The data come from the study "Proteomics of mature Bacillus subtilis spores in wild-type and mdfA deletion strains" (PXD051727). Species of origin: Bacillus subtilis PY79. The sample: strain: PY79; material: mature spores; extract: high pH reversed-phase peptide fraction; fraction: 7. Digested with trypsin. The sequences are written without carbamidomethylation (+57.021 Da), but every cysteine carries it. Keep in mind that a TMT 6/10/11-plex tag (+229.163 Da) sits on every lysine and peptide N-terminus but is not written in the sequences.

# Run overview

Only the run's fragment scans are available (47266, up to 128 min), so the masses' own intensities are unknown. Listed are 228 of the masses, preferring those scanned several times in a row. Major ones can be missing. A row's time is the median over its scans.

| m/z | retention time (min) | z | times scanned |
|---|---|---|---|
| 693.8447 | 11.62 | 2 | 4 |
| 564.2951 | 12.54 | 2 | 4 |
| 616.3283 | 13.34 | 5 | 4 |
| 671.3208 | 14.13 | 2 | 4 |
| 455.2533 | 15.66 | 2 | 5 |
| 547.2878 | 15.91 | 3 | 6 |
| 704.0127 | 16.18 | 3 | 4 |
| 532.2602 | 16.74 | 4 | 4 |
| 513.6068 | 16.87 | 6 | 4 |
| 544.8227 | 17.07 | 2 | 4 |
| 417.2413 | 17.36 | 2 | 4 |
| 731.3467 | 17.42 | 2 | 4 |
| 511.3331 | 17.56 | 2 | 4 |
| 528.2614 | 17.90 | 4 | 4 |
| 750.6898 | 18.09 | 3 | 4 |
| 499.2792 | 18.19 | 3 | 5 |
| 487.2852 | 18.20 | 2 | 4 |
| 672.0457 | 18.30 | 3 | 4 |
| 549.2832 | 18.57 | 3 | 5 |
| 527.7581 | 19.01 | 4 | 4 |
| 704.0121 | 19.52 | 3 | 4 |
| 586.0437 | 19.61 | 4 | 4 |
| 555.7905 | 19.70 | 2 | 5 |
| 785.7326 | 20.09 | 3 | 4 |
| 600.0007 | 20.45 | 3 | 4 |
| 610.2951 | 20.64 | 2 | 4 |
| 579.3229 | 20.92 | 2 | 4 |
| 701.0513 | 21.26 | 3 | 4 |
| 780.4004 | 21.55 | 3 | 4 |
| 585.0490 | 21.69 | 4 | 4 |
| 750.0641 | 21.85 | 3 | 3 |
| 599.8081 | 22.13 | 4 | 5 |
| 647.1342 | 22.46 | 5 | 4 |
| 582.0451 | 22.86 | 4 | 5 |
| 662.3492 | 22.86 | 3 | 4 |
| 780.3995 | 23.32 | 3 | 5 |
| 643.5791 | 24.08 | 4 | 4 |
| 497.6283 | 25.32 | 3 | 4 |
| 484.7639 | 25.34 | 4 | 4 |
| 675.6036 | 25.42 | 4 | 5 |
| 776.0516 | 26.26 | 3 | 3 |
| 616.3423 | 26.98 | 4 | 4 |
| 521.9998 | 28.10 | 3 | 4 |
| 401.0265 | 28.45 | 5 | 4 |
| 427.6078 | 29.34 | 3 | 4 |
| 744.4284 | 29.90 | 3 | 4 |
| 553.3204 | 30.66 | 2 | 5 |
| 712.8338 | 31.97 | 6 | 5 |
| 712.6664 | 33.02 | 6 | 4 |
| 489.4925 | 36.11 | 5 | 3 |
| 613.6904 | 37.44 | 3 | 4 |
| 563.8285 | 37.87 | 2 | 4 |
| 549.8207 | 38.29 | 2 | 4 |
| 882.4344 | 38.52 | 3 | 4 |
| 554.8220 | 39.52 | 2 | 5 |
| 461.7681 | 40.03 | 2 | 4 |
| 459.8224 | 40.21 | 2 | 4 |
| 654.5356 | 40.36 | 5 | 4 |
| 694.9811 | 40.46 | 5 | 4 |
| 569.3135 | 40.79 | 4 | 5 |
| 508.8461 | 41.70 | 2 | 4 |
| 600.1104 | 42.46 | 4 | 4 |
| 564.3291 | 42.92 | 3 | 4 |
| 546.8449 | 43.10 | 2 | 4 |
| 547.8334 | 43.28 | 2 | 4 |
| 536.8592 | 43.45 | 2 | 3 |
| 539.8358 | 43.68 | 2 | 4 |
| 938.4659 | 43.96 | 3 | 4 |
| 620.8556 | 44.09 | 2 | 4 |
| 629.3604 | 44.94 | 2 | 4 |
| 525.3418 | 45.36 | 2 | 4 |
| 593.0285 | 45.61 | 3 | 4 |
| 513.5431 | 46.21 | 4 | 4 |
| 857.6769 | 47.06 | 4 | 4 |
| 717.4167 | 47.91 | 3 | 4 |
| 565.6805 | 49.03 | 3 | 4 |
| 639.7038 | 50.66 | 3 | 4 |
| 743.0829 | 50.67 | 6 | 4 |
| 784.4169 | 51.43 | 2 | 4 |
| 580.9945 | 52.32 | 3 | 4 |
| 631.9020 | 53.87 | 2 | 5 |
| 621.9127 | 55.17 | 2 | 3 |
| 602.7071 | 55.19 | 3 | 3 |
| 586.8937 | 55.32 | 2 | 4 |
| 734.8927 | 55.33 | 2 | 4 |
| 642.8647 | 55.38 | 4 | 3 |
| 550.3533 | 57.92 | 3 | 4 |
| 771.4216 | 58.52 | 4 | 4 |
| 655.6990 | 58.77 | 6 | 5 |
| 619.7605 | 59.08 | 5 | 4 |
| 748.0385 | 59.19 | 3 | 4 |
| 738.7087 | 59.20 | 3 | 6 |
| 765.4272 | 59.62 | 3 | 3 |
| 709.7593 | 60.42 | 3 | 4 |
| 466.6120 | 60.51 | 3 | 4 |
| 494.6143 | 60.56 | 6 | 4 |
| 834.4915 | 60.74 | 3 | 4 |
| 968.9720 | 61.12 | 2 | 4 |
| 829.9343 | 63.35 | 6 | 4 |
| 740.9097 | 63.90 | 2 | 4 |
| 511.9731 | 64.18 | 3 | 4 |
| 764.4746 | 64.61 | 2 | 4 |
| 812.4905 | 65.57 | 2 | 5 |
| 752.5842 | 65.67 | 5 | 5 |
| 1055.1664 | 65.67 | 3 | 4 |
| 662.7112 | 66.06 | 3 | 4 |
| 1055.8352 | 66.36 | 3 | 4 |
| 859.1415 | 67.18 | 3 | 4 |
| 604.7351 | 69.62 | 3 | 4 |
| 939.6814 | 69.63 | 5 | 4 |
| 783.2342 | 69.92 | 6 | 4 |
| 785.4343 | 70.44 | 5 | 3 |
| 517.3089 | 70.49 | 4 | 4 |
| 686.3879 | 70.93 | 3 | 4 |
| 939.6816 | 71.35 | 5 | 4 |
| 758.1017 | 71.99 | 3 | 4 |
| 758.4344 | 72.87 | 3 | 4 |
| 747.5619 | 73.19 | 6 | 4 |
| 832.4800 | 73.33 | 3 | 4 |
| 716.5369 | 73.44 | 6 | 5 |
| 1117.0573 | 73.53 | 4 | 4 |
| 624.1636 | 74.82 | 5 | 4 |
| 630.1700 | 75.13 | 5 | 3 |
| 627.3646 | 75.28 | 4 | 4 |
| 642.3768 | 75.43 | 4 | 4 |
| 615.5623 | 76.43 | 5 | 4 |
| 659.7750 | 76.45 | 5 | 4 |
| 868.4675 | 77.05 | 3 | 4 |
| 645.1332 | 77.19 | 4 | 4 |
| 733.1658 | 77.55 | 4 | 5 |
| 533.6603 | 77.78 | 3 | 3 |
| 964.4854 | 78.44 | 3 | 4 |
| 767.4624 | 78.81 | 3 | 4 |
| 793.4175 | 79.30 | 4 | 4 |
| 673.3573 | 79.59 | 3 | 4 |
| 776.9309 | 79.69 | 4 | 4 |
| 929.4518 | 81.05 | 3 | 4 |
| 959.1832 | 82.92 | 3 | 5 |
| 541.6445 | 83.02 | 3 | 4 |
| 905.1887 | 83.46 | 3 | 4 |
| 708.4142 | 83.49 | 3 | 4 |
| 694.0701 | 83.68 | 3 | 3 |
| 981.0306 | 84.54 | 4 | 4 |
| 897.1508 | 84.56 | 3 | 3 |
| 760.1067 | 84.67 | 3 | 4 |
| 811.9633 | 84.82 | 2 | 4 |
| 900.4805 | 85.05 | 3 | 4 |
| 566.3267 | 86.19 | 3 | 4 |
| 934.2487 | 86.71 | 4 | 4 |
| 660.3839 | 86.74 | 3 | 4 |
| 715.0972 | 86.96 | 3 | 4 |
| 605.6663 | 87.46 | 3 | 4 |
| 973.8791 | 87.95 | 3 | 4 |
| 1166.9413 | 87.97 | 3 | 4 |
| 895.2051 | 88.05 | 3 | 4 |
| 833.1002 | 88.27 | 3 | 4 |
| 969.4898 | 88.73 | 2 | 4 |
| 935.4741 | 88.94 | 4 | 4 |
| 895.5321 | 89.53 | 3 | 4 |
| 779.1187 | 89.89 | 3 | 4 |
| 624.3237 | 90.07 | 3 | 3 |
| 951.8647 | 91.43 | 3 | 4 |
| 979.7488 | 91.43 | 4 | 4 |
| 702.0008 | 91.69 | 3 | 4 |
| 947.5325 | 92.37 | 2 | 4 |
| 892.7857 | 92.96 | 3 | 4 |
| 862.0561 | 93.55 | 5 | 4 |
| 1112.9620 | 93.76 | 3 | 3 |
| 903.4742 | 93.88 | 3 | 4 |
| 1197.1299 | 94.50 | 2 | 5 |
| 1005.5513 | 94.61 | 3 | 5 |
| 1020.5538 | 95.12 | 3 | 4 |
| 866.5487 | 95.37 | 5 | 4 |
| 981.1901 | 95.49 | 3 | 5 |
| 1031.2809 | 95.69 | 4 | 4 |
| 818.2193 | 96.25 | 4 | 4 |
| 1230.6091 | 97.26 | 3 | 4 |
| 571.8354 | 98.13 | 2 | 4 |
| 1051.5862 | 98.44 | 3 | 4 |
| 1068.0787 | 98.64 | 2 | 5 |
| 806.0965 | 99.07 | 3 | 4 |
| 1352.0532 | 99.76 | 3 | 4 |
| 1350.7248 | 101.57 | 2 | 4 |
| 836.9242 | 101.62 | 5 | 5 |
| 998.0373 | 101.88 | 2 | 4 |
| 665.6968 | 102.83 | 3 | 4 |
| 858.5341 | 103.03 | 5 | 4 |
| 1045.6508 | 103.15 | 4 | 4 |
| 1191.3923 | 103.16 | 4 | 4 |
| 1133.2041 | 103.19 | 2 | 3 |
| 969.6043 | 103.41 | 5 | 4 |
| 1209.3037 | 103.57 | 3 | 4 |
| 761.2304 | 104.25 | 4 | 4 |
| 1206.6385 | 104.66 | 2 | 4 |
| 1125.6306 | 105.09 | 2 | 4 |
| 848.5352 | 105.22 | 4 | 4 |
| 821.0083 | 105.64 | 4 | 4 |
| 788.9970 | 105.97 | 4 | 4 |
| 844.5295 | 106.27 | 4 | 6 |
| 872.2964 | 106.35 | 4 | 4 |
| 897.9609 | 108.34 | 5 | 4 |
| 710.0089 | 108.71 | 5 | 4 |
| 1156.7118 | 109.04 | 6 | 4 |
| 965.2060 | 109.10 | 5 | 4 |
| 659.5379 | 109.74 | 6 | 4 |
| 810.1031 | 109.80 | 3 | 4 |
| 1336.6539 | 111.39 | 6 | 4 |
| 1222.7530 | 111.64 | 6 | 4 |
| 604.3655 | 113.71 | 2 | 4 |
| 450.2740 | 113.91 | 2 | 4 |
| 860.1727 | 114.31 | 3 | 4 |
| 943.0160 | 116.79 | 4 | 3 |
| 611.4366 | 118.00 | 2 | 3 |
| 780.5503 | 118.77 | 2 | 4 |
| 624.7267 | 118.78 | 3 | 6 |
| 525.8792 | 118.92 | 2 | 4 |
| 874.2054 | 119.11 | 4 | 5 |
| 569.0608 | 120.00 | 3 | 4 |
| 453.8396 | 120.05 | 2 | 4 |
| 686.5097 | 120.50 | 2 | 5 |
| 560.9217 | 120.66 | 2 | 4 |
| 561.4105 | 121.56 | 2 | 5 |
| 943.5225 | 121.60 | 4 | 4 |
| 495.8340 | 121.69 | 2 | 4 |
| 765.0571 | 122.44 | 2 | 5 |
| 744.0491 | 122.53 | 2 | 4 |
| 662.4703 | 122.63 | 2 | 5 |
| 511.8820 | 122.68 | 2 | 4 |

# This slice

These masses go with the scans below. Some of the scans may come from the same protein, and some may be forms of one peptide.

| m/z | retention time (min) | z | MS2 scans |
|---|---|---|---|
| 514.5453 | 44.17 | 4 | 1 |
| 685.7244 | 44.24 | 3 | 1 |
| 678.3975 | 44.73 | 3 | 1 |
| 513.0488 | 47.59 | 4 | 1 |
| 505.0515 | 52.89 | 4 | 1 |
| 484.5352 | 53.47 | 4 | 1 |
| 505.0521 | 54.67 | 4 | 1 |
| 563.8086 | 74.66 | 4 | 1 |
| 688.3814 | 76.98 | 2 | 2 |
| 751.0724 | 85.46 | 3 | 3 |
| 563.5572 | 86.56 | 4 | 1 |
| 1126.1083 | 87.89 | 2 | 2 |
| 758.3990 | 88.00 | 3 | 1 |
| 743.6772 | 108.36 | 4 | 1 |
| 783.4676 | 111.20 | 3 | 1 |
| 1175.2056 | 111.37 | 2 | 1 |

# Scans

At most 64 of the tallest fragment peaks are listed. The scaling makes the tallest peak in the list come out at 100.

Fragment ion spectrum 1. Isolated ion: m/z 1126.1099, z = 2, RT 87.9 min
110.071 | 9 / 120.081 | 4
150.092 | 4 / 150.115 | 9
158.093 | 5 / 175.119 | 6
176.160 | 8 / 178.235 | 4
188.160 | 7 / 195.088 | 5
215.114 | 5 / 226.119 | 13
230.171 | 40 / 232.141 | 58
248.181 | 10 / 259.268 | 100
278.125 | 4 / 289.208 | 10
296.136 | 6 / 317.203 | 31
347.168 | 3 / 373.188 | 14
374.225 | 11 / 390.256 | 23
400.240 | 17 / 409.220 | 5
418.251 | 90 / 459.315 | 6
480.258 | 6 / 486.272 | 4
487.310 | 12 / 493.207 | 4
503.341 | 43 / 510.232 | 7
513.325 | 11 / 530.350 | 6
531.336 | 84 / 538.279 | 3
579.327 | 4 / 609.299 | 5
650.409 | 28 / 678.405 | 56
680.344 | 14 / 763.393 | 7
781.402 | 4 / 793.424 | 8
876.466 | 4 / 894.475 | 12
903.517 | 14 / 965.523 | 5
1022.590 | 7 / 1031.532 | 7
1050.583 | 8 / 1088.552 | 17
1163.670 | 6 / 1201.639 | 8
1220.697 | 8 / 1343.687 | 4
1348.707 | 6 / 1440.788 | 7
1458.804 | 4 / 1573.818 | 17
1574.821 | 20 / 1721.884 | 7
Fragment ions: 110.071 (H immonium) | 120.081 (F immonium) | 158.093 (y1-NH3) | 175.119 (y1) | 195.088 (int GH) | 215.114 (y2-NH3) | 226.119 (int PQ) | 230.171 (intact tag) | 232.141 (y2) | 278.125 (int GHT-H2O) | 289.208 (a1) | 296.136 (int GHT) | 317.203 (b1) | 347.168 (y3) | 373.188 (int FPQ) | 390.256 (a2) | 400.240 (b2-H2O) | 409.220 (int IGHT) | 418.251 (b2) | 486.272 (int IFPQ) | 493.207 (y4-NH3) | 503.341 (a3) | 510.232 (y4) | 513.325 (b3-H2O) | 531.336 (b3) | 609.299 (y5) | 650.409 (a4) | 678.405 (b4) | 680.344 (y6) | 793.424 (y7) | 876.466 (y8-H2O) | 894.475 (y8) | 903.517 (b6) | 1022.590 (a7) | 1031.532 (y9) | 1050.583 (b7) | 1088.552 (y10) | 1163.670 (b8) | 1201.639 (y11) | 1220.697 (b9) | 1348.707 (y12) | 1440.788 (b11-H2O) | 1458.804 (b11) | 1573.818 (y14) | 1574.821 (y14 M+1)
Top candidate: STIFPQFIGHTIAVYDGR
Match confidence: 0.99
Other possibilities: nothing close
From: Small ribosomal subunit protein uS19 (rpsS, P21476)

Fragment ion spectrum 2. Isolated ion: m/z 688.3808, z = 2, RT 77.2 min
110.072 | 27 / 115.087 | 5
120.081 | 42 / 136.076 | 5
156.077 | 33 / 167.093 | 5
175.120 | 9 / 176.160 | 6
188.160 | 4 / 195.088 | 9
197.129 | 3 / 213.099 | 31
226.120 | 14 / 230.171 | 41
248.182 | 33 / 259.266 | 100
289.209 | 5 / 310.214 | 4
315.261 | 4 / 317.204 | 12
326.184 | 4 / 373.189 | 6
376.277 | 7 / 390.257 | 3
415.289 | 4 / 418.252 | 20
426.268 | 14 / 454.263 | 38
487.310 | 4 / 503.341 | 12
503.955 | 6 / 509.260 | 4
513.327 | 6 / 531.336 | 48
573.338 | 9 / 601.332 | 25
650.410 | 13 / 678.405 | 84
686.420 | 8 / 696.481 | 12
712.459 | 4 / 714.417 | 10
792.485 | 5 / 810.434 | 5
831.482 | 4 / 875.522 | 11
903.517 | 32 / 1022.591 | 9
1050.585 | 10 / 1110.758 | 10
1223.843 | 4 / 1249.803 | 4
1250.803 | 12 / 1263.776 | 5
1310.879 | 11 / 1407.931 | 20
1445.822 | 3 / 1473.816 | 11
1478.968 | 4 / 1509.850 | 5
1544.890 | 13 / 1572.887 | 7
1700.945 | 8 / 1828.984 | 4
Relative to scan 1, this peptide measures about 875.46 Da lighter. Shared peaks include scan 1's b1, b2, b3, b4, b6 and b7. Shifted by that mass: scan 1's y9 to 156.077 (y1 here), y10 to 213.099 (y2 here), y11 to 326.184 (y3 here).
Fragment ions: 110.072 (H immonium) | 120.081 (F immonium) | 156.077 (y1) | 195.088 (y2-H2O) | 213.099 (y2) | 230.171 (intact tag) | 289.209 (a1) | 317.204 (b1) | 326.184 (y3) | 373.189 (int FPQ) | 390.257 (a2) | 418.252 (b2) | 503.341 (a3) | 513.327 (b3-H2O) | 531.336 (b3) | 650.410 (a4) | 678.405 (b4) | 875.522 (a6) | 903.517 (b6) | 1022.591 (a7) | 1050.585 (b7)
Top candidate: STIFPQFIGH
Match confidence: 0.99
Other possibilities: nothing close
From: Small ribosomal subunit protein uS19 (rpsS, P21476)

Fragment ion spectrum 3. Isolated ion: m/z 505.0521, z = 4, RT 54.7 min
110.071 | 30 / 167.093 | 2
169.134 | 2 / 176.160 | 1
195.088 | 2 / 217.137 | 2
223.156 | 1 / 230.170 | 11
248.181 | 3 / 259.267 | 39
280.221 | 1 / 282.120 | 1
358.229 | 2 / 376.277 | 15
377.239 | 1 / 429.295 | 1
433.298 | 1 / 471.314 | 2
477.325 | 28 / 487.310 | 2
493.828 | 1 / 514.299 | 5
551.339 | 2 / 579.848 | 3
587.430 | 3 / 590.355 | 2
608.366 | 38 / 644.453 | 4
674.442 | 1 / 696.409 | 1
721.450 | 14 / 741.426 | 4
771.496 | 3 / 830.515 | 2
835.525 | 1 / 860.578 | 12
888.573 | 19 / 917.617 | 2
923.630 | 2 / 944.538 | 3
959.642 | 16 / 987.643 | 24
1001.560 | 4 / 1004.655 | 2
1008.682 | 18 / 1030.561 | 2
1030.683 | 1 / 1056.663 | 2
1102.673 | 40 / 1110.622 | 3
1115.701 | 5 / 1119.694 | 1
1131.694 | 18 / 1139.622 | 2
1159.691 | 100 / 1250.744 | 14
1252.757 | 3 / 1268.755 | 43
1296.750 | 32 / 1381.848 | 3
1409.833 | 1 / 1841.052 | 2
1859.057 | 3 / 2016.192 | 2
Fragment ions: 110.071 (H immonium) | 167.093 (int GH-CO) | 195.088 (int GH) | 230.170 (intact tag) | 376.277 (y1) | 477.325 (y2) | 514.299 (b10+++) | 587.430 (b1) | 590.355 (y3-H2O) | 608.366 (y3) | 644.453 (b2) | 696.409 (b9-H2O++) | 721.450 (y4) | 860.578 (a4) | 888.573 (b4) | 959.642 (a5) | 987.643 (b5) | 1030.561 (y7) | 1102.673 (b6) | 1131.694 (a7) | 1159.691 (b7) | 1268.755 (a8) | 1296.750 (b8) | 1381.848 (a9) | 1409.833 (b9)
Top candidate: KGPFVDGHLMTK
Match confidence: 0.99
Other possibilities: nothing close
From: Small ribosomal subunit protein uS19 (rpsS, P21476)

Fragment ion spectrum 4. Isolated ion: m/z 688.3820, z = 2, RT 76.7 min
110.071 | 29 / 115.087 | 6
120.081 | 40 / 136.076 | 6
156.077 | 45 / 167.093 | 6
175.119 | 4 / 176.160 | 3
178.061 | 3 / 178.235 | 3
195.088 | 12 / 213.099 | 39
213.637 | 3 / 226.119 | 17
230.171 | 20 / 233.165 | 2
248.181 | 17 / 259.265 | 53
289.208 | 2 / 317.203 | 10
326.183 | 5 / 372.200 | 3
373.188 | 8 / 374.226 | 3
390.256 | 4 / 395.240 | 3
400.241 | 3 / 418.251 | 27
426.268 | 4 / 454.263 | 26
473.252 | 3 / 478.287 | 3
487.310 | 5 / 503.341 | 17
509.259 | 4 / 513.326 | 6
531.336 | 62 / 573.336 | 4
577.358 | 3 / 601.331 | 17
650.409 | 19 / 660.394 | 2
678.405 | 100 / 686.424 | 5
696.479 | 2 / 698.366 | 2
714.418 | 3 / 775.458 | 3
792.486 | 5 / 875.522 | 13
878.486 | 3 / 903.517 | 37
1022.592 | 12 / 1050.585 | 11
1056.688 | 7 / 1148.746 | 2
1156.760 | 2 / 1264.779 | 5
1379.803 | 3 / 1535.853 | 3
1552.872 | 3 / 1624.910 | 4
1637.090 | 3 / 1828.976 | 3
The same precursor as scan 2. Recurring here: scan 2's b2, b3, b4, b6, b7, y1, y2 and y3.
Fragment ions: 110.071 (H immonium) | 120.081 (F immonium) | 156.077 (y1) | 195.088 (y2-H2O) | 213.099 (y2) | 226.119 (int PQ) | 230.171 (intact tag) | 289.208 (a1) | 317.203 (b1) | 326.183 (y3) | 373.188 (int FPQ) | 390.256 (a2) | 400.241 (b2-H2O) | 418.251 (b2) | 473.252 (y4) | 503.341 (a3) | 513.326 (b3-H2O) | 531.336 (b3) | 650.409 (a4) | 660.394 (b4-H2O) | 678.405 (b4) | 698.366 (y6) | 775.458 (b5) | 875.522 (a6) | 903.517 (b6) | 1022.592 (a7) | 1050.585 (b7)
Top candidate: STIFPQFIGH
Match confidence: 0.99
Other possibilities: nothing close
From: Small ribosomal subunit protein uS19 (rpsS, P21476)

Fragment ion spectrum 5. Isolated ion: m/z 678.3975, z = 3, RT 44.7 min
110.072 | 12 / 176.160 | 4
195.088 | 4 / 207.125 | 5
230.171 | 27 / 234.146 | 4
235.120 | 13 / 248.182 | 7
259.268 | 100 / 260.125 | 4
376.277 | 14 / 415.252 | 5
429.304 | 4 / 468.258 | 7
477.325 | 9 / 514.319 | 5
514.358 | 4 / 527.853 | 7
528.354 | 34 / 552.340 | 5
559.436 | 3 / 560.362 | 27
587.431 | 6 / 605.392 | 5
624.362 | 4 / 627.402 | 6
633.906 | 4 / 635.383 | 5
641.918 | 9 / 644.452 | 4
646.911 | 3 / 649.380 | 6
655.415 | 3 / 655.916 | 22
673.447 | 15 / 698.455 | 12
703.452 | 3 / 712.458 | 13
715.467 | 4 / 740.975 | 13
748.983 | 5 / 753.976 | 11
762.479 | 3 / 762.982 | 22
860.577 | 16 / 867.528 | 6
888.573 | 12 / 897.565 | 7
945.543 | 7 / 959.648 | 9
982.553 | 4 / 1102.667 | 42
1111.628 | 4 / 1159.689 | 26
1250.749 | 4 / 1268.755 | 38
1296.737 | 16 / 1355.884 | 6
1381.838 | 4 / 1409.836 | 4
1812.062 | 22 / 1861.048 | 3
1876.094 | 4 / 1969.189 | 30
Against scan 3, the neutral mass is about 15.99 Da heavier. Shared peaks include that scan's b1, b2, b4, b6, b7, b9, y1 and y2. Shifted by that mass: that scan's y3 to 624.362.
Fragment ions: 110.072 (H immonium) | 230.171 (intact tag) | 376.277 (y1) | 477.325 (y2) | 559.436 (a1) | 560.362 (y3-CH4SO) | 587.431 (b1) | 624.362 (y3) | 644.452 (b2) | 673.447 (y4-CH4SO) | 860.577 (a4) | 867.528 (y6-CH4SO) | 888.573 (b4) | 982.553 (y7-CH4SO) | 1102.667 (b6) | 1159.689 (b7) | 1381.838 (a9) | 1409.836 (b9)
Top candidate: KGPFVDGHLM(ox)TK
Match confidence: 0.99
Other possibilities: nothing close
From: Small ribosomal subunit protein uS19 (rpsS, P21476)

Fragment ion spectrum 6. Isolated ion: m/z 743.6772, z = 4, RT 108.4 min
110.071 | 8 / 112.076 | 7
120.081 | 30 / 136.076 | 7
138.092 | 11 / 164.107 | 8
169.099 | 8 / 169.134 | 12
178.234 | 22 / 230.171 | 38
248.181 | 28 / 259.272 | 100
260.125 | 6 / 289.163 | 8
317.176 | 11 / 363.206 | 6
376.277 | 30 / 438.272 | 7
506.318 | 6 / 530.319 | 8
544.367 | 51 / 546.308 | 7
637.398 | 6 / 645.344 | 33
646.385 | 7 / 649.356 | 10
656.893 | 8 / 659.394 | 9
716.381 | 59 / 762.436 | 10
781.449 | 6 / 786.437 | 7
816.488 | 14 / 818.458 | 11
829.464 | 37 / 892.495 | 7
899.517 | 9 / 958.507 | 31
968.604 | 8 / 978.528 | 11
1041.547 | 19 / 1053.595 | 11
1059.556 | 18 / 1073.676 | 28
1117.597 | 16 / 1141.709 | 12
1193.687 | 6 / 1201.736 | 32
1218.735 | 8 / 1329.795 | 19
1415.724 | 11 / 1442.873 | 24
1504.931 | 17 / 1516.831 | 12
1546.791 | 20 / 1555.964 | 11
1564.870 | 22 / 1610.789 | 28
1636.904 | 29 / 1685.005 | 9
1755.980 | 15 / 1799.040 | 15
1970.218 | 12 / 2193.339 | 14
Fragment ions: 169.099 (int PA) | 230.171 (intact tag) | 376.277 (y1) | 530.319 (b3) | 544.367 (y3) | 645.344 (b4) | 656.893 (y8-NH3++) | 659.394 (y4) | 716.381 (b5) | 829.464 (b6) | 958.507 (b7) | 1041.547 (b8-H2O) | 1059.556 (b8) | 1073.676 (y6) | 1201.736 (y7) | 1329.795 (y8) | 1415.724 (b11) | 1442.873 (y9) | 1555.964 (y10) | 1685.005 (y11) | 1799.040 (y12)
Top candidate: NVSDALETLNELLQQGKDPAK picked at isotope +1
Match confidence: 0.99
Other possibilities: nothing close
From: DNA polymerase III subunit tau (dnaX, P09122)

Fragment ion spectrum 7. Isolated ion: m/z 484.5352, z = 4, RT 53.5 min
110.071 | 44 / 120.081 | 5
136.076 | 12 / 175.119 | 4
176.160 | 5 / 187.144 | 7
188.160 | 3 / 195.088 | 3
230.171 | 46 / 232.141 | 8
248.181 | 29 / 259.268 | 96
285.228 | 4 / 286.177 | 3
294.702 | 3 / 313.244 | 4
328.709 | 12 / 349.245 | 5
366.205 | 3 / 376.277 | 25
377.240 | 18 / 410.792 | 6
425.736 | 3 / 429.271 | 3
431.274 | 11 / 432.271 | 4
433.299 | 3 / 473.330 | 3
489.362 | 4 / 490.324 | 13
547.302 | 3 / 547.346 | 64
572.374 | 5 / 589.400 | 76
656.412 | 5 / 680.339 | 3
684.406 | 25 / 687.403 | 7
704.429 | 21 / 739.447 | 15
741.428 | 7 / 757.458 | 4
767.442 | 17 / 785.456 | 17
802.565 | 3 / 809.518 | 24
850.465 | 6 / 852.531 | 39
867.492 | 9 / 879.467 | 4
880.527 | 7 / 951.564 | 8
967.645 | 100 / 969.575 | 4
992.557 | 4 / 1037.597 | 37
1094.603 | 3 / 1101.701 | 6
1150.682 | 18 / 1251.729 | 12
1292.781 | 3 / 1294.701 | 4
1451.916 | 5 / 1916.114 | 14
Fragment ions: 110.071 (H immonium) | 120.081 (F immonium) | 136.076 (Y immonium) | 195.088 (int GH) | 230.171 (intact tag) | 286.177 (int TIA) | 349.245 (a1) | 376.277 (y1) | 377.240 (b1) | 425.736 (y5-NH3++) | 490.324 (b2) | 547.346 (b3) | 572.374 (y3-NH3) | 589.400 (y3) | 656.412 (a4) | 684.406 (b4) | 687.403 (y4-NH3) | 704.429 (y4) | 757.458 (a5) | 767.442 (b5-H2O) | 785.456 (b5) | 850.465 (y5-NH3) | 867.492 (y5) | 880.527 (b6-H2O) | 951.564 (b7-H2O) | 969.575 (b7) | 1037.597 (y7) | 1150.682 (y8) | 1251.729 (y9)
Top candidate: FIGHTIAVYDGRK
Match confidence: 0.99
Other possibilities: nothing close
From: Small ribosomal subunit protein uS19 (rpsS, P21476)

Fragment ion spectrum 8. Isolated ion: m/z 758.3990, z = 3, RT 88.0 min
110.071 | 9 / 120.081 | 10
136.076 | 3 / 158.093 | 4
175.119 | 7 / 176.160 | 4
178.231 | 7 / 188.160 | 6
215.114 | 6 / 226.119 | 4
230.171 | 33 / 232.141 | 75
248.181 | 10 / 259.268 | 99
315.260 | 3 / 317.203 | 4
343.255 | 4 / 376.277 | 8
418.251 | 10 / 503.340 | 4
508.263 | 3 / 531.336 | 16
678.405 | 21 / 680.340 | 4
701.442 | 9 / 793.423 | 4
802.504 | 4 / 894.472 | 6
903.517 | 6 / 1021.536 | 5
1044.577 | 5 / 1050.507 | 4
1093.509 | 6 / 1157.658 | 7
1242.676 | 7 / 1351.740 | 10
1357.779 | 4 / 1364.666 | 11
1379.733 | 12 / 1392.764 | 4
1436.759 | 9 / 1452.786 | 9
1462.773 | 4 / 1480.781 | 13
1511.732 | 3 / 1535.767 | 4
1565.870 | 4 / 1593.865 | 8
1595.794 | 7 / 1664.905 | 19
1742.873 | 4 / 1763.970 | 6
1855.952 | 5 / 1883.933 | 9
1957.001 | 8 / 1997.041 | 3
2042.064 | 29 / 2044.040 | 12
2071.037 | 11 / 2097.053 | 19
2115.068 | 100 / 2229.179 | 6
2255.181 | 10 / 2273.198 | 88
Fragment ions: none
Top candidate: unidentified

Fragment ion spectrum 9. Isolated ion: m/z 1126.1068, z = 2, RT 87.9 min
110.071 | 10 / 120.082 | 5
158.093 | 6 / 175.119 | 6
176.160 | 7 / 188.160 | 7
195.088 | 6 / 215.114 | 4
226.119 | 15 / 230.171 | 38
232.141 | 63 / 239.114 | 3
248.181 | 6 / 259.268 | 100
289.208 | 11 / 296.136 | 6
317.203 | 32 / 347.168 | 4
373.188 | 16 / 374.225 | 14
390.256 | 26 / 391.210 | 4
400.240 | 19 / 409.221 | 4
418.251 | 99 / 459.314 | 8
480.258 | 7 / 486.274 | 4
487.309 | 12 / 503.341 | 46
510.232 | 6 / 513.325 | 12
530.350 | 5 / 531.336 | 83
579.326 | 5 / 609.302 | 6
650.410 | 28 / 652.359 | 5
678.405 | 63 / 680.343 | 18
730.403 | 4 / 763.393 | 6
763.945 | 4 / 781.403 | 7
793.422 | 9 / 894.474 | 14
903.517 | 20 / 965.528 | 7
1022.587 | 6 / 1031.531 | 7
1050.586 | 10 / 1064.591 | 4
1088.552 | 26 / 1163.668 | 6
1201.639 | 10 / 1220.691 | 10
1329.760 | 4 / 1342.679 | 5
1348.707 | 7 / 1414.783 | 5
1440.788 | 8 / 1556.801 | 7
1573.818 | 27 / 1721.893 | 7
Same precursor as scan 1 and at about the same time. Shared peaks include that scan's y6, y7, y8, y9, y10, y11, y12 and y14.
Fragment ions: 110.071 (H immonium) | 120.082 (F immonium) | 158.093 (y1-NH3) | 175.119 (y1) | 195.088 (int GH) | 215.114 (y2-NH3) | 226.119 (int PQ) | 230.171 (intact tag) | 232.141 (y2) | 239.114 (int HT) | 289.208 (a1) | 296.136 (int GHT) | 317.203 (b1) | 347.168 (y3) | 373.188 (int FPQ) | 390.256 (a2) | 400.240 (b2-H2O) | 409.221 (int IGHT) | 418.251 (b2) | 486.274 (int IFPQ) | 503.341 (a3) | 510.232 (y4) | 513.325 (b3-H2O) | 531.336 (b3) | 609.302 (y5) | 650.410 (a4) | 678.405 (b4) | 680.343 (y6) | 793.422 (y7) | 894.474 (y8) | 903.517 (b6) | 1022.587 (a7) | 1031.531 (y9) | 1050.586 (b7) | 1088.552 (y10) | 1163.668 (b8) | 1201.639 (y11) | 1220.691 (b9) | 1348.707 (y12) | 1440.788 (b11-H2O) | 1556.801 (y14-NH3) | 1573.818 (y14)
Top candidate: STIFPQFIGHTIAVYDGR
Match confidence: 0.99
Other possibilities: nothing close
From: Small ribosomal subunit protein uS19 (rpsS, P21476)

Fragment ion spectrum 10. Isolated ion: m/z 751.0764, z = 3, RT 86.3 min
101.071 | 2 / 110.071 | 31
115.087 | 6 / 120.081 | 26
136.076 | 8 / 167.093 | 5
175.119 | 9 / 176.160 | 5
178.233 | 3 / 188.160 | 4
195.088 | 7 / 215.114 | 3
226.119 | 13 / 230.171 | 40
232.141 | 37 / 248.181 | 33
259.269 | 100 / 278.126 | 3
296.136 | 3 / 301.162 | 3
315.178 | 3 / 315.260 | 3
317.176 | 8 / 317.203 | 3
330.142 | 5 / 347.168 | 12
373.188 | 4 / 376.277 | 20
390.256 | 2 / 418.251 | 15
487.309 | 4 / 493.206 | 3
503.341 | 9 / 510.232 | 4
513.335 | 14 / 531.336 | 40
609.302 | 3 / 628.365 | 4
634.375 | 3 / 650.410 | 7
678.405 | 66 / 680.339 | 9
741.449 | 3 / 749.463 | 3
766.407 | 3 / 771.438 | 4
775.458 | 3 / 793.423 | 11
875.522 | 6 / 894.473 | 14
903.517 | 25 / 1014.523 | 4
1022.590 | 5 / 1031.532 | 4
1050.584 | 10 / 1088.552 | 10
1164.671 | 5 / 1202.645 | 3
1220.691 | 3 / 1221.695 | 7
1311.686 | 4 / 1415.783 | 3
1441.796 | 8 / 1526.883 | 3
Same neutral mass as scan 1, in a different charge state, but 2 min earlier. Shared peaks include scan 1's y3, y4, y5, y6, y7, y8, y9 and y10.
Fragment ions: 101.071 (Q immonium) | 110.071 (H immonium) | 120.081 (F immonium) | 136.076 (Y immonium) | 167.093 (int GH-CO) | 175.119 (y1) | 195.088 (int GH) | 215.114 (y2-NH3) | 226.119 (int PQ) | 230.171 (intact tag) | 232.141 (y2) | 278.126 (int GHT-H2O) | 296.136 (int GHT) | 317.203 (b1) | 330.142 (y3-NH3) | 347.168 (y3) | 373.188 (int FPQ) | 390.256 (a2) | 418.251 (b2) | 493.206 (y4-NH3) | 503.341 (a3) | 510.232 (y4) | 531.336 (b3) | 609.302 (y5) | 650.410 (a4) | 678.405 (b4) | 680.339 (y6) | 775.458 (b5) | 793.423 (y7) | 875.522 (a6) | 894.473 (y8) | 903.517 (b6) | 1022.590 (a7) | 1031.532 (y9) | 1050.584 (b7) | 1088.552 (y10) | 1220.691 (b9)
Top candidate: STIFPQFIGHTIAVYDGR
Match confidence: 0.99
Other possibilities: nothing close
From: Small ribosomal subunit protein uS19 (rpsS, P21476)

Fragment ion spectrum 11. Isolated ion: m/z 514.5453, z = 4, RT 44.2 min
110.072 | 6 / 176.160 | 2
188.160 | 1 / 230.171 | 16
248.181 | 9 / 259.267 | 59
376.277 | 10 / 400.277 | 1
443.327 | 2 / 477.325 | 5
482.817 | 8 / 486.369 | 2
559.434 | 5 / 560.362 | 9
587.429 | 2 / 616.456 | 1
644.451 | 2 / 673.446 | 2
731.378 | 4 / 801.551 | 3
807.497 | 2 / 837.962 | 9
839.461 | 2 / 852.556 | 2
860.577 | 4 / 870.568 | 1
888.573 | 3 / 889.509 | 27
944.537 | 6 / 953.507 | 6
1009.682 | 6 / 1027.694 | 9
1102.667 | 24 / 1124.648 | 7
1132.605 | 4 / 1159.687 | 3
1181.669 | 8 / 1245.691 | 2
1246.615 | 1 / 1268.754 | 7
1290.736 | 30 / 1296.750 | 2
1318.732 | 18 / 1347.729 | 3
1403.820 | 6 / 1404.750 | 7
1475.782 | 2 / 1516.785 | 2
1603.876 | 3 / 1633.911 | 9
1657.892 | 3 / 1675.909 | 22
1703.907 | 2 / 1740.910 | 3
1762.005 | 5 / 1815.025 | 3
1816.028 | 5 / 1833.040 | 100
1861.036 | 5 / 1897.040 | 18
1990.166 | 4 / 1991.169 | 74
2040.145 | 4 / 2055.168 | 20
Fragment ions: 110.072 (H immonium) | 230.171 (intact tag) | 376.277 (y1) | 477.325 (y2) | 559.434 (a1) | 560.362 (y3-CH4SO) | 587.429 (b1) | 616.456 (a2) | 644.451 (b2) | 673.446 (y4-CH4SO) | 860.577 (a4) | 870.568 (b4-H2O) | 888.573 (b4) | 1124.648 (b6) | 1181.669 (b7) | 1290.736 (a8) | 1318.732 (b8) | 1347.729 (y10-CH4SO) | 1404.750 (y11-CH4SO) | 2055.168 (precursor)
Top candidate: KGPFVDGHLM(ox)TK plus a sodium ion in place of a proton (+21.982 Da), site not determined
Match confidence: 0.40
Other possibilities: nothing close
From: Small ribosomal subunit protein uS19 (rpsS, P21476), if the peptide is right

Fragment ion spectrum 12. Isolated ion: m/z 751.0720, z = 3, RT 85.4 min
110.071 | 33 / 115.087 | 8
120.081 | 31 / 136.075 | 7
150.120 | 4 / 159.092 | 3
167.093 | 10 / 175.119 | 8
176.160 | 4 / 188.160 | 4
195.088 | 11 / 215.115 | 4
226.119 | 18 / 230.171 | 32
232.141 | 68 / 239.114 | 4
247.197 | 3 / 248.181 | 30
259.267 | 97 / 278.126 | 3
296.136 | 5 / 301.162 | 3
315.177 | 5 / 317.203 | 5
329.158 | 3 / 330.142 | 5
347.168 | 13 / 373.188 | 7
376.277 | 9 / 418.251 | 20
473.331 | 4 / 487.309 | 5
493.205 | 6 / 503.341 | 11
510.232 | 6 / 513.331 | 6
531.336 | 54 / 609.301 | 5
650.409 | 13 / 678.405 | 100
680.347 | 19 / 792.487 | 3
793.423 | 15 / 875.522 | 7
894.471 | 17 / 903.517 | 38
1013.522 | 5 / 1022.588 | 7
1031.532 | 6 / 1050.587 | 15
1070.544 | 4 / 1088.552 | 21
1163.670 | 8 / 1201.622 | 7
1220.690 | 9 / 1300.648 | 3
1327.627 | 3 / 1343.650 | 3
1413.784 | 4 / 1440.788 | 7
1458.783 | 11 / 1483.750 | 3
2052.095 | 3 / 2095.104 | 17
Same neutral mass as scan 9, in a different charge state, but 2 min earlier. Shared peaks include scan 9's y2, y3, y4, y5, y7, y8, y9 and y10.
Fragment ions: 110.071 (H immonium) | 120.081 (F immonium) | 136.075 (Y immonium) | 167.093 (int GH-CO) | 175.119 (y1) | 195.088 (int GH) | 215.115 (y2-NH3) | 226.119 (int PQ) | 230.171 (intact tag) | 232.141 (y2) | 239.114 (int HT) | 278.126 (int GHT-H2O) | 296.136 (int GHT) | 317.203 (b1) | 329.158 (y3-H2O) | 330.142 (y3-NH3) | 347.168 (y3) | 373.188 (int FPQ) | 418.251 (b2) | 493.205 (y4-NH3) | 503.341 (a3) | 510.232 (y4) | 513.331 (b3-H2O) | 531.336 (b3) | 609.301 (y5) | 650.409 (a4) | 678.405 (b4) | 793.423 (y7) | 875.522 (a6) | 894.471 (y8) | 903.517 (b6) | 1013.522 (y9-H2O) | 1022.588 (a7) | 1031.532 (y9) | 1050.587 (b7) | 1070.544 (y10-H2O) | 1088.552 (y10) | 1163.670 (b8) | 1220.690 (b9) | 1440.788 (b11-H2O)
Top candidate: STIFPQFIGHTIAVYDGR
Match confidence: 0.99
Other possibilities: nothing close
From: Small ribosomal subunit protein uS19 (rpsS, P21476)

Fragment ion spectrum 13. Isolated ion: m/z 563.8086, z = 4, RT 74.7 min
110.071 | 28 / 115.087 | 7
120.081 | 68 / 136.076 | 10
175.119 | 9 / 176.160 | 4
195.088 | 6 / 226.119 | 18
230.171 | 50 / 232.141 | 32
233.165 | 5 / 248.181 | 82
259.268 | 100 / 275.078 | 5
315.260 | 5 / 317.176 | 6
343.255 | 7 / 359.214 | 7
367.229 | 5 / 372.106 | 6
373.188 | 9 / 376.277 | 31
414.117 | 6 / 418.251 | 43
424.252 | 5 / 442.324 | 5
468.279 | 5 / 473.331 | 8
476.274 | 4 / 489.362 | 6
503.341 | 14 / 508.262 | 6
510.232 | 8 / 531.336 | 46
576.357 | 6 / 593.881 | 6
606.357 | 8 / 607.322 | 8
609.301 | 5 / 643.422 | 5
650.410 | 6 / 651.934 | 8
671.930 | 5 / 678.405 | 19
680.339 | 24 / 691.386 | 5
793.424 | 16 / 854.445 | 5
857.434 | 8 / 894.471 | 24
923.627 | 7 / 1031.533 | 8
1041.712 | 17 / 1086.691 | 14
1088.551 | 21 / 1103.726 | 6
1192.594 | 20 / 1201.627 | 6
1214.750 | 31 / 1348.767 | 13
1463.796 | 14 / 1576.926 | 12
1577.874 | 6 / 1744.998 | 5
Fragment ions: 110.071 (H immonium) | 120.081 (F immonium) | 136.076 (Y immonium) | 175.119 (y1) | 230.171 (intact tag) | 232.141 (y2) | 373.188 (int FPQ) | 418.251 (b2) | 503.341 (a3) | 510.232 (y4) | 531.336 (b3) | 609.301 (y5) | 650.410 (a4) | 678.405 (b4) | 680.339 (y6) | 793.424 (y7) | 894.471 (y8) | 1031.533 (y9) | 1088.551 (y10) | 1201.627 (y11)
Top candidate: STIFPQFIGHTIAVYDGR picked at isotope +1
Match confidence: 0.99
Other possibilities: nothing close
From: Small ribosomal subunit protein uS19 (rpsS, P21476)

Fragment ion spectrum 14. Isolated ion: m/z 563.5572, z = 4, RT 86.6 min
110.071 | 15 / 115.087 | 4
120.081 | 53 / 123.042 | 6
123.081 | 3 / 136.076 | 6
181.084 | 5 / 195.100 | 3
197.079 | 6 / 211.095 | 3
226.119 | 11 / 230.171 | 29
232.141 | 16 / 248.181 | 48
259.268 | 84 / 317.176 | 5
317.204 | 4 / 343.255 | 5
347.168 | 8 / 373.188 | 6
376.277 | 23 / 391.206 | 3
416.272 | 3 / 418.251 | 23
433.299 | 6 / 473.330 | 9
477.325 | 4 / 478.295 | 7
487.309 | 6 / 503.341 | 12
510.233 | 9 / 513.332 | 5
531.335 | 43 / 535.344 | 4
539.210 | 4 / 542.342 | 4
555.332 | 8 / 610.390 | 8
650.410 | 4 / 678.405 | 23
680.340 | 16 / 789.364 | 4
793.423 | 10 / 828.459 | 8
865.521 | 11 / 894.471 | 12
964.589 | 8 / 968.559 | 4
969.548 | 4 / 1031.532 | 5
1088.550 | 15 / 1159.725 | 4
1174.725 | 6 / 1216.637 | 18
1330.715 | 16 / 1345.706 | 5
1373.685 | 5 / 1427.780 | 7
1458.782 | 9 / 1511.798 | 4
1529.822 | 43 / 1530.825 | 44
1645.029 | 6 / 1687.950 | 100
Same neutral mass as scan 9, at another charge. The peaks in common include scan 9's y2, y3, y4, y6, y7, y8, y9 and y10.
Fragment ions: 110.071 (H immonium) | 120.081 (F immonium) | 136.076 (Y immonium) | 230.171 (intact tag) | 232.141 (y2) | 317.204 (b1) | 347.168 (y3) | 373.188 (int FPQ) | 418.251 (b2) | 503.341 (a3) | 510.233 (y4) | 531.335 (b3) | 650.410 (a4) | 678.405 (b4) | 680.340 (y6) | 793.423 (y7) | 894.471 (y8) | 1031.532 (y9) | 1088.550 (y10)
Top candidate: STIFPQFIGHTIAVYDGR
Match confidence: 0.99
Other possibilities: nothing close
From: Small ribosomal subunit protein uS19 (rpsS, P21476)

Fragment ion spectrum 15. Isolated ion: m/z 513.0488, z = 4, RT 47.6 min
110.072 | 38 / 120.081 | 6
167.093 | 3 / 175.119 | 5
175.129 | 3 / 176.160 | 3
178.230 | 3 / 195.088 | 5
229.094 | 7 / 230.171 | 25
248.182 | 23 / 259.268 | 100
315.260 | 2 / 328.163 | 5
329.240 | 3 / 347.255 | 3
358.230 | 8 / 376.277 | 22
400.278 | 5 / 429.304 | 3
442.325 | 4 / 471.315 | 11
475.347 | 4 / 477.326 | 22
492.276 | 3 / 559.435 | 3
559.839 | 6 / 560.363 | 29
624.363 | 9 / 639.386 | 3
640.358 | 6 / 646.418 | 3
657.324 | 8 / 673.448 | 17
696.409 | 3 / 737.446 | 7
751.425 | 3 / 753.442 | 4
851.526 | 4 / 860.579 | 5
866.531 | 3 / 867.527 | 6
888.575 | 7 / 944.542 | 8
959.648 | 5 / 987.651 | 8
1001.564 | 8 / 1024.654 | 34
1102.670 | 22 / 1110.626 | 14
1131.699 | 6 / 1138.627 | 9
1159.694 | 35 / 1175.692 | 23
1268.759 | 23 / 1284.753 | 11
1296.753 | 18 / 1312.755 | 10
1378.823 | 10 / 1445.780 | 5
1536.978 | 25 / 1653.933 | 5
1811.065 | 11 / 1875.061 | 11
Compared with scan 3, this peptide measures about 31.99 Da heavier. The peaks in common include scan 3's b4, b5, b6, b7, b8, y1 and y2. Moved by the same mass: scan 3's y3 to 640.358, y4 to 753.442.
Fragment ions: 110.072 (H immonium) | 120.081 (F immonium) | 230.171 (intact tag) | 376.277 (y1) | 477.326 (y2) | 559.435 (a1) | 640.358 (y3) | 753.442 (y4) | 860.579 (a4) | 888.575 (b4) | 959.648 (a5) | 987.651 (b5) | 1102.670 (b6) | 1131.699 (a7) | 1159.694 (b7) | 1268.759 (a8) | 1296.753 (b8)
Top candidate: KGPFVDGHLM(diox)TK
Match confidence: 0.90
Other possibilities: nothing close
From: Small ribosomal subunit protein uS19 (rpsS, P21476)

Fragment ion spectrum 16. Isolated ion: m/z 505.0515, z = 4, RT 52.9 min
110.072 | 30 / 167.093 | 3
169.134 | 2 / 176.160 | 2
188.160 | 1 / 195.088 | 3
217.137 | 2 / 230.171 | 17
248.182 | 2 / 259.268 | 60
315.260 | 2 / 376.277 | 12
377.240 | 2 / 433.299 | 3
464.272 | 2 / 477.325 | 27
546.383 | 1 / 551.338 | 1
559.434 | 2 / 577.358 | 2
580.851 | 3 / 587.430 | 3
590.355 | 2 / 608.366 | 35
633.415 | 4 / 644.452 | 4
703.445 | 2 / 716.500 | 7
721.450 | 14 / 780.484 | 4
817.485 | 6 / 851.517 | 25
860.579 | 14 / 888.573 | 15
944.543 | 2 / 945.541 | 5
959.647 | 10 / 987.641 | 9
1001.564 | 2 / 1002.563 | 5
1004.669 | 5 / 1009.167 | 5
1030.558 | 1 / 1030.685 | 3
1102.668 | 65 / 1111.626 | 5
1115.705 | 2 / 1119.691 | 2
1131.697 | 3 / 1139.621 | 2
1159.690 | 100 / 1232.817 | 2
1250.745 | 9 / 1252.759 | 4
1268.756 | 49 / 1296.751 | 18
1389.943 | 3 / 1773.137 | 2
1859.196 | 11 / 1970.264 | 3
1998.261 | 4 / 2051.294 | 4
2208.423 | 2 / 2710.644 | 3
The same precursor as scan 3, but 2 min earlier. Shared peaks include scan 3's b6, b7, b8, y1, y2, y3, y4 and y7.
Fragment ions: 110.072 (H immonium) | 167.093 (int GH-CO) | 195.088 (int GH) | 230.171 (intact tag) | 376.277 (y1) | 477.325 (y2) | 559.434 (a1) | 587.430 (b1) | 590.355 (y3-H2O) | 608.366 (y3) | 644.452 (b2) | 703.445 (y4-H2O) | 721.450 (y4) | 860.579 (a4) | 888.573 (b4) | 959.647 (a5) | 987.641 (b5) | 1030.558 (y7) | 1102.668 (b6) | 1111.626 (y8-H2O) | 1131.697 (a7) | 1159.690 (b7) | 1268.756 (a8) | 1296.751 (b8)
Top candidate: KGPFVDGHLMTK
Match confidence: 0.99
Other possibilities: nothing close
From: Small ribosomal subunit protein uS19 (rpsS, P21476)

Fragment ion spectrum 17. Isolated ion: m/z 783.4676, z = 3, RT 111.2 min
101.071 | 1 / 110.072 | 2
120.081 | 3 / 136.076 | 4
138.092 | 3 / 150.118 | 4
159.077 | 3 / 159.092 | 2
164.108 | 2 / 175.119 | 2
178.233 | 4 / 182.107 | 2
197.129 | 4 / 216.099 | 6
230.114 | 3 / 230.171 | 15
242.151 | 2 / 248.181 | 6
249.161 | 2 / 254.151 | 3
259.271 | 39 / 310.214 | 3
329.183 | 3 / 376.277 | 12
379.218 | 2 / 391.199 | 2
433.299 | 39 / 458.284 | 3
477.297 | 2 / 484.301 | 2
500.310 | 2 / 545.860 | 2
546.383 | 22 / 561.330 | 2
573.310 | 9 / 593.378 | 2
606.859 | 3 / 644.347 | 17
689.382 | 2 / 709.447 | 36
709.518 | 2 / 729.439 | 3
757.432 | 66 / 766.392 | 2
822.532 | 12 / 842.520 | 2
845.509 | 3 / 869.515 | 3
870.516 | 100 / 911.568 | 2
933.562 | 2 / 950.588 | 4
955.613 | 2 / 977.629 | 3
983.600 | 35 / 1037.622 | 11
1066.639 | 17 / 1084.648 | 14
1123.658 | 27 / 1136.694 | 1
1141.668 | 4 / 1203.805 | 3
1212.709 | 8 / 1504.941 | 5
Fragment ions: 101.071 (Q immonium) | 136.076 (Y immonium) | 159.077 (int TG) | 216.099 (int SQ) | 230.114 (int TGA) | 230.171 (intact tag) | 242.151 (int QL) | 329.183 (int SQL) | 376.277 (y1) | 433.299 (y2) | 458.284 (b2) | 546.383 (y3) | 573.310 (b3) | 644.347 (b4) | 709.447 (y4) | 729.439 (a5) | 757.432 (b5) | 822.532 (y5) | 842.520 (a6) | 870.516 (b6) | 933.562 (y6-NH3) | 950.588 (y6) | 983.600 (b7) | 1037.622 (y7) | 1066.639 (b8-H2O) | 1084.648 (b8) | 1123.658 (b9-H2O) | 1136.694 (y8) | 1141.668 (b9) | 1212.709 (b10)
Top candidate: VEDALLITGAVSQLYIGK
Match confidence: 0.99
Other possibilities: nothing close
From: DNA polymerase III subunit tau (dnaX, P09122)

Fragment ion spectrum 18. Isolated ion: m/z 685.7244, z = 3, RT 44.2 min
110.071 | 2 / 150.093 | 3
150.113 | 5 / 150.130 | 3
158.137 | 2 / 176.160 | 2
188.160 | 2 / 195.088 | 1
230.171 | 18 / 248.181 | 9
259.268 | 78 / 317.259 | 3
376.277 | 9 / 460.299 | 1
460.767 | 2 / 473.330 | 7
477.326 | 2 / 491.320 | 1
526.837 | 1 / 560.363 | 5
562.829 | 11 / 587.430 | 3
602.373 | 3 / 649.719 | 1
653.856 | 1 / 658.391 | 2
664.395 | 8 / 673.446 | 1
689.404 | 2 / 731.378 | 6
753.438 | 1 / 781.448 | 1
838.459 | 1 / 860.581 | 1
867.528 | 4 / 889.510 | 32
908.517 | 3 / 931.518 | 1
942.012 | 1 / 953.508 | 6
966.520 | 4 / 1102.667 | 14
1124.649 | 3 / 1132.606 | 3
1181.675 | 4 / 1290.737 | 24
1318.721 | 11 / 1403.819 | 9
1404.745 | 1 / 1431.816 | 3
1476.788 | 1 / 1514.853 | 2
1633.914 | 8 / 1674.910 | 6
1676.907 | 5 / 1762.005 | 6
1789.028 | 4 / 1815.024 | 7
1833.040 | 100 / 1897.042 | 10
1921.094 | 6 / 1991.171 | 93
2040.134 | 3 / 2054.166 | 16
Fragment ions: 110.071 (H immonium) | 230.171 (intact tag) | 376.277 (y1) | 460.299 (y2-NH3) | 477.326 (y2) | 560.363 (y3-CH4SO) | 562.829 (b6++) | 587.430 (b1) | 664.395 (precursor-CH4SO+++) | 673.446 (y4-CH4SO) | 867.528 (y6-CH4SO) | 931.518 (y6) | 1124.649 (b6) | 1181.675 (b7) | 1290.737 (a8) | 1318.721 (b8) | 1403.819 (a9) | 1404.745 (y11-CH4SO) | 1431.816 (b9) | 1514.853 (b10-CH4SO)
Top candidate: KGPFVDGHLM(ox)TK with a sodium ion in place of a proton (+21.982 Da); the site is not settled
Match confidence: 0.40
Other possibilities: nothing close
From: Small ribosomal subunit protein uS19 (rpsS, P21476), if the peptide is right

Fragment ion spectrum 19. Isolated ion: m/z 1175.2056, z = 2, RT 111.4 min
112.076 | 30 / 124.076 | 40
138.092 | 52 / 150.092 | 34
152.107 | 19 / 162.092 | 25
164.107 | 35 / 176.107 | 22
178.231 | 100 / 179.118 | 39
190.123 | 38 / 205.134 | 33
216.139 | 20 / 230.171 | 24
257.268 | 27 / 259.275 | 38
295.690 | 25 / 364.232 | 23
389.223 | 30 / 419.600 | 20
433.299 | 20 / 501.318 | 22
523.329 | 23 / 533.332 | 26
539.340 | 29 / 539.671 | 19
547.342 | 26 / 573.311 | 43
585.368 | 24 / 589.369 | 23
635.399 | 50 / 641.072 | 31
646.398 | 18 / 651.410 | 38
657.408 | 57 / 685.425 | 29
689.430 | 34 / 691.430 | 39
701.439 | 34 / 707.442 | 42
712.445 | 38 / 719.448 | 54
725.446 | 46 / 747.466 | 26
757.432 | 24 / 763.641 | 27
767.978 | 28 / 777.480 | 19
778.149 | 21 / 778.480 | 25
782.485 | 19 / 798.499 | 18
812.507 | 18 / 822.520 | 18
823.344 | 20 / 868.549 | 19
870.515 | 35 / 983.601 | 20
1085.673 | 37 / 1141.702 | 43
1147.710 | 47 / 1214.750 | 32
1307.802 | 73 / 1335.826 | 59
Fragment ions: 230.171 (intact tag) | 433.299 (y2) | 573.311 (b3) | 757.432 (b5) | 870.515 (b6) | 983.601 (b7)
Top candidate: VEDALLITGAVSQLYIGK picked at isotope +1
Match confidence: 0.60
Other possibilities: nothing close
From: DNA polymerase III subunit tau (dnaX, P09122), if the peptide is right

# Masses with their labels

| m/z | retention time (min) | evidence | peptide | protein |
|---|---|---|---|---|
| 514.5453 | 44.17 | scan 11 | KGPFVDGHLM(ox)TK with a sodium ion in place of a proton (+21.982 Da); the site is not settled (only a guess) | rpsS, if the peptide is right |
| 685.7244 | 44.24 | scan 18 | KGPFVDGHLM(ox)TK, carrying a sodium ion in place of a proton (+21.982 Da) at an undetermined site (only a guess) | rpsS, if the peptide is right |
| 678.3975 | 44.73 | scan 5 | KGPFVDGHLM(ox)TK | rpsS |
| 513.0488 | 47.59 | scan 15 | KGPFVDGHLM(diox)TK | rpsS |
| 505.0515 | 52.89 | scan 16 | KGPFVDGHLMTK | rpsS |
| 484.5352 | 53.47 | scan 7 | FIGHTIAVYDGRK | rpsS |
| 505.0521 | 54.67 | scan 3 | KGPFVDGHLMTK | rpsS |
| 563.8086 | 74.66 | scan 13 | STIFPQFIGHTIAVYDGR picked at isotope +1 | rpsS |
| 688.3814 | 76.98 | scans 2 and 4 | STIFPQFIGH | rpsS |
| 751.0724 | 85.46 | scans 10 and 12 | STIFPQFIGHTIAVYDGR | rpsS |
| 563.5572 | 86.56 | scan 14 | STIFPQFIGHTIAVYDGR | rpsS |
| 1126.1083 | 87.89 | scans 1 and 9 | STIFPQFIGHTIAVYDGR | rpsS |
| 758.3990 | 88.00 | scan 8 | unlabelled | - |
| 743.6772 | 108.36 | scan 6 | NVSDALETLNELLQQGKDPAK picked at isotope +1 | dnaX |
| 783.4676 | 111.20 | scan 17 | VEDALLITGAVSQLYIGK | dnaX |
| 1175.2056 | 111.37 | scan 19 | VEDALLITGAVSQLYIGK picked at isotope +1 (uncertain) | dnaX, if the peptide is right |

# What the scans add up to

- Scans 1, 2, 3, 4, 5, 7, 9, 10, 12, 13, 14, 15 and 16: 4 peptides of Small ribosomal subunit protein uS19 (rpsS, P21476). These scans cover residues 7-18 and 38-56 of its 92 residues. Scans 11 and 18 may belong here too.
- Scans 6 and 17: 2 peptides of DNA polymerase III subunit tau (dnaX, P09122). These scans cover residues 234-251 and 260-280 of its 563 residues. Scan 19 may belong here too.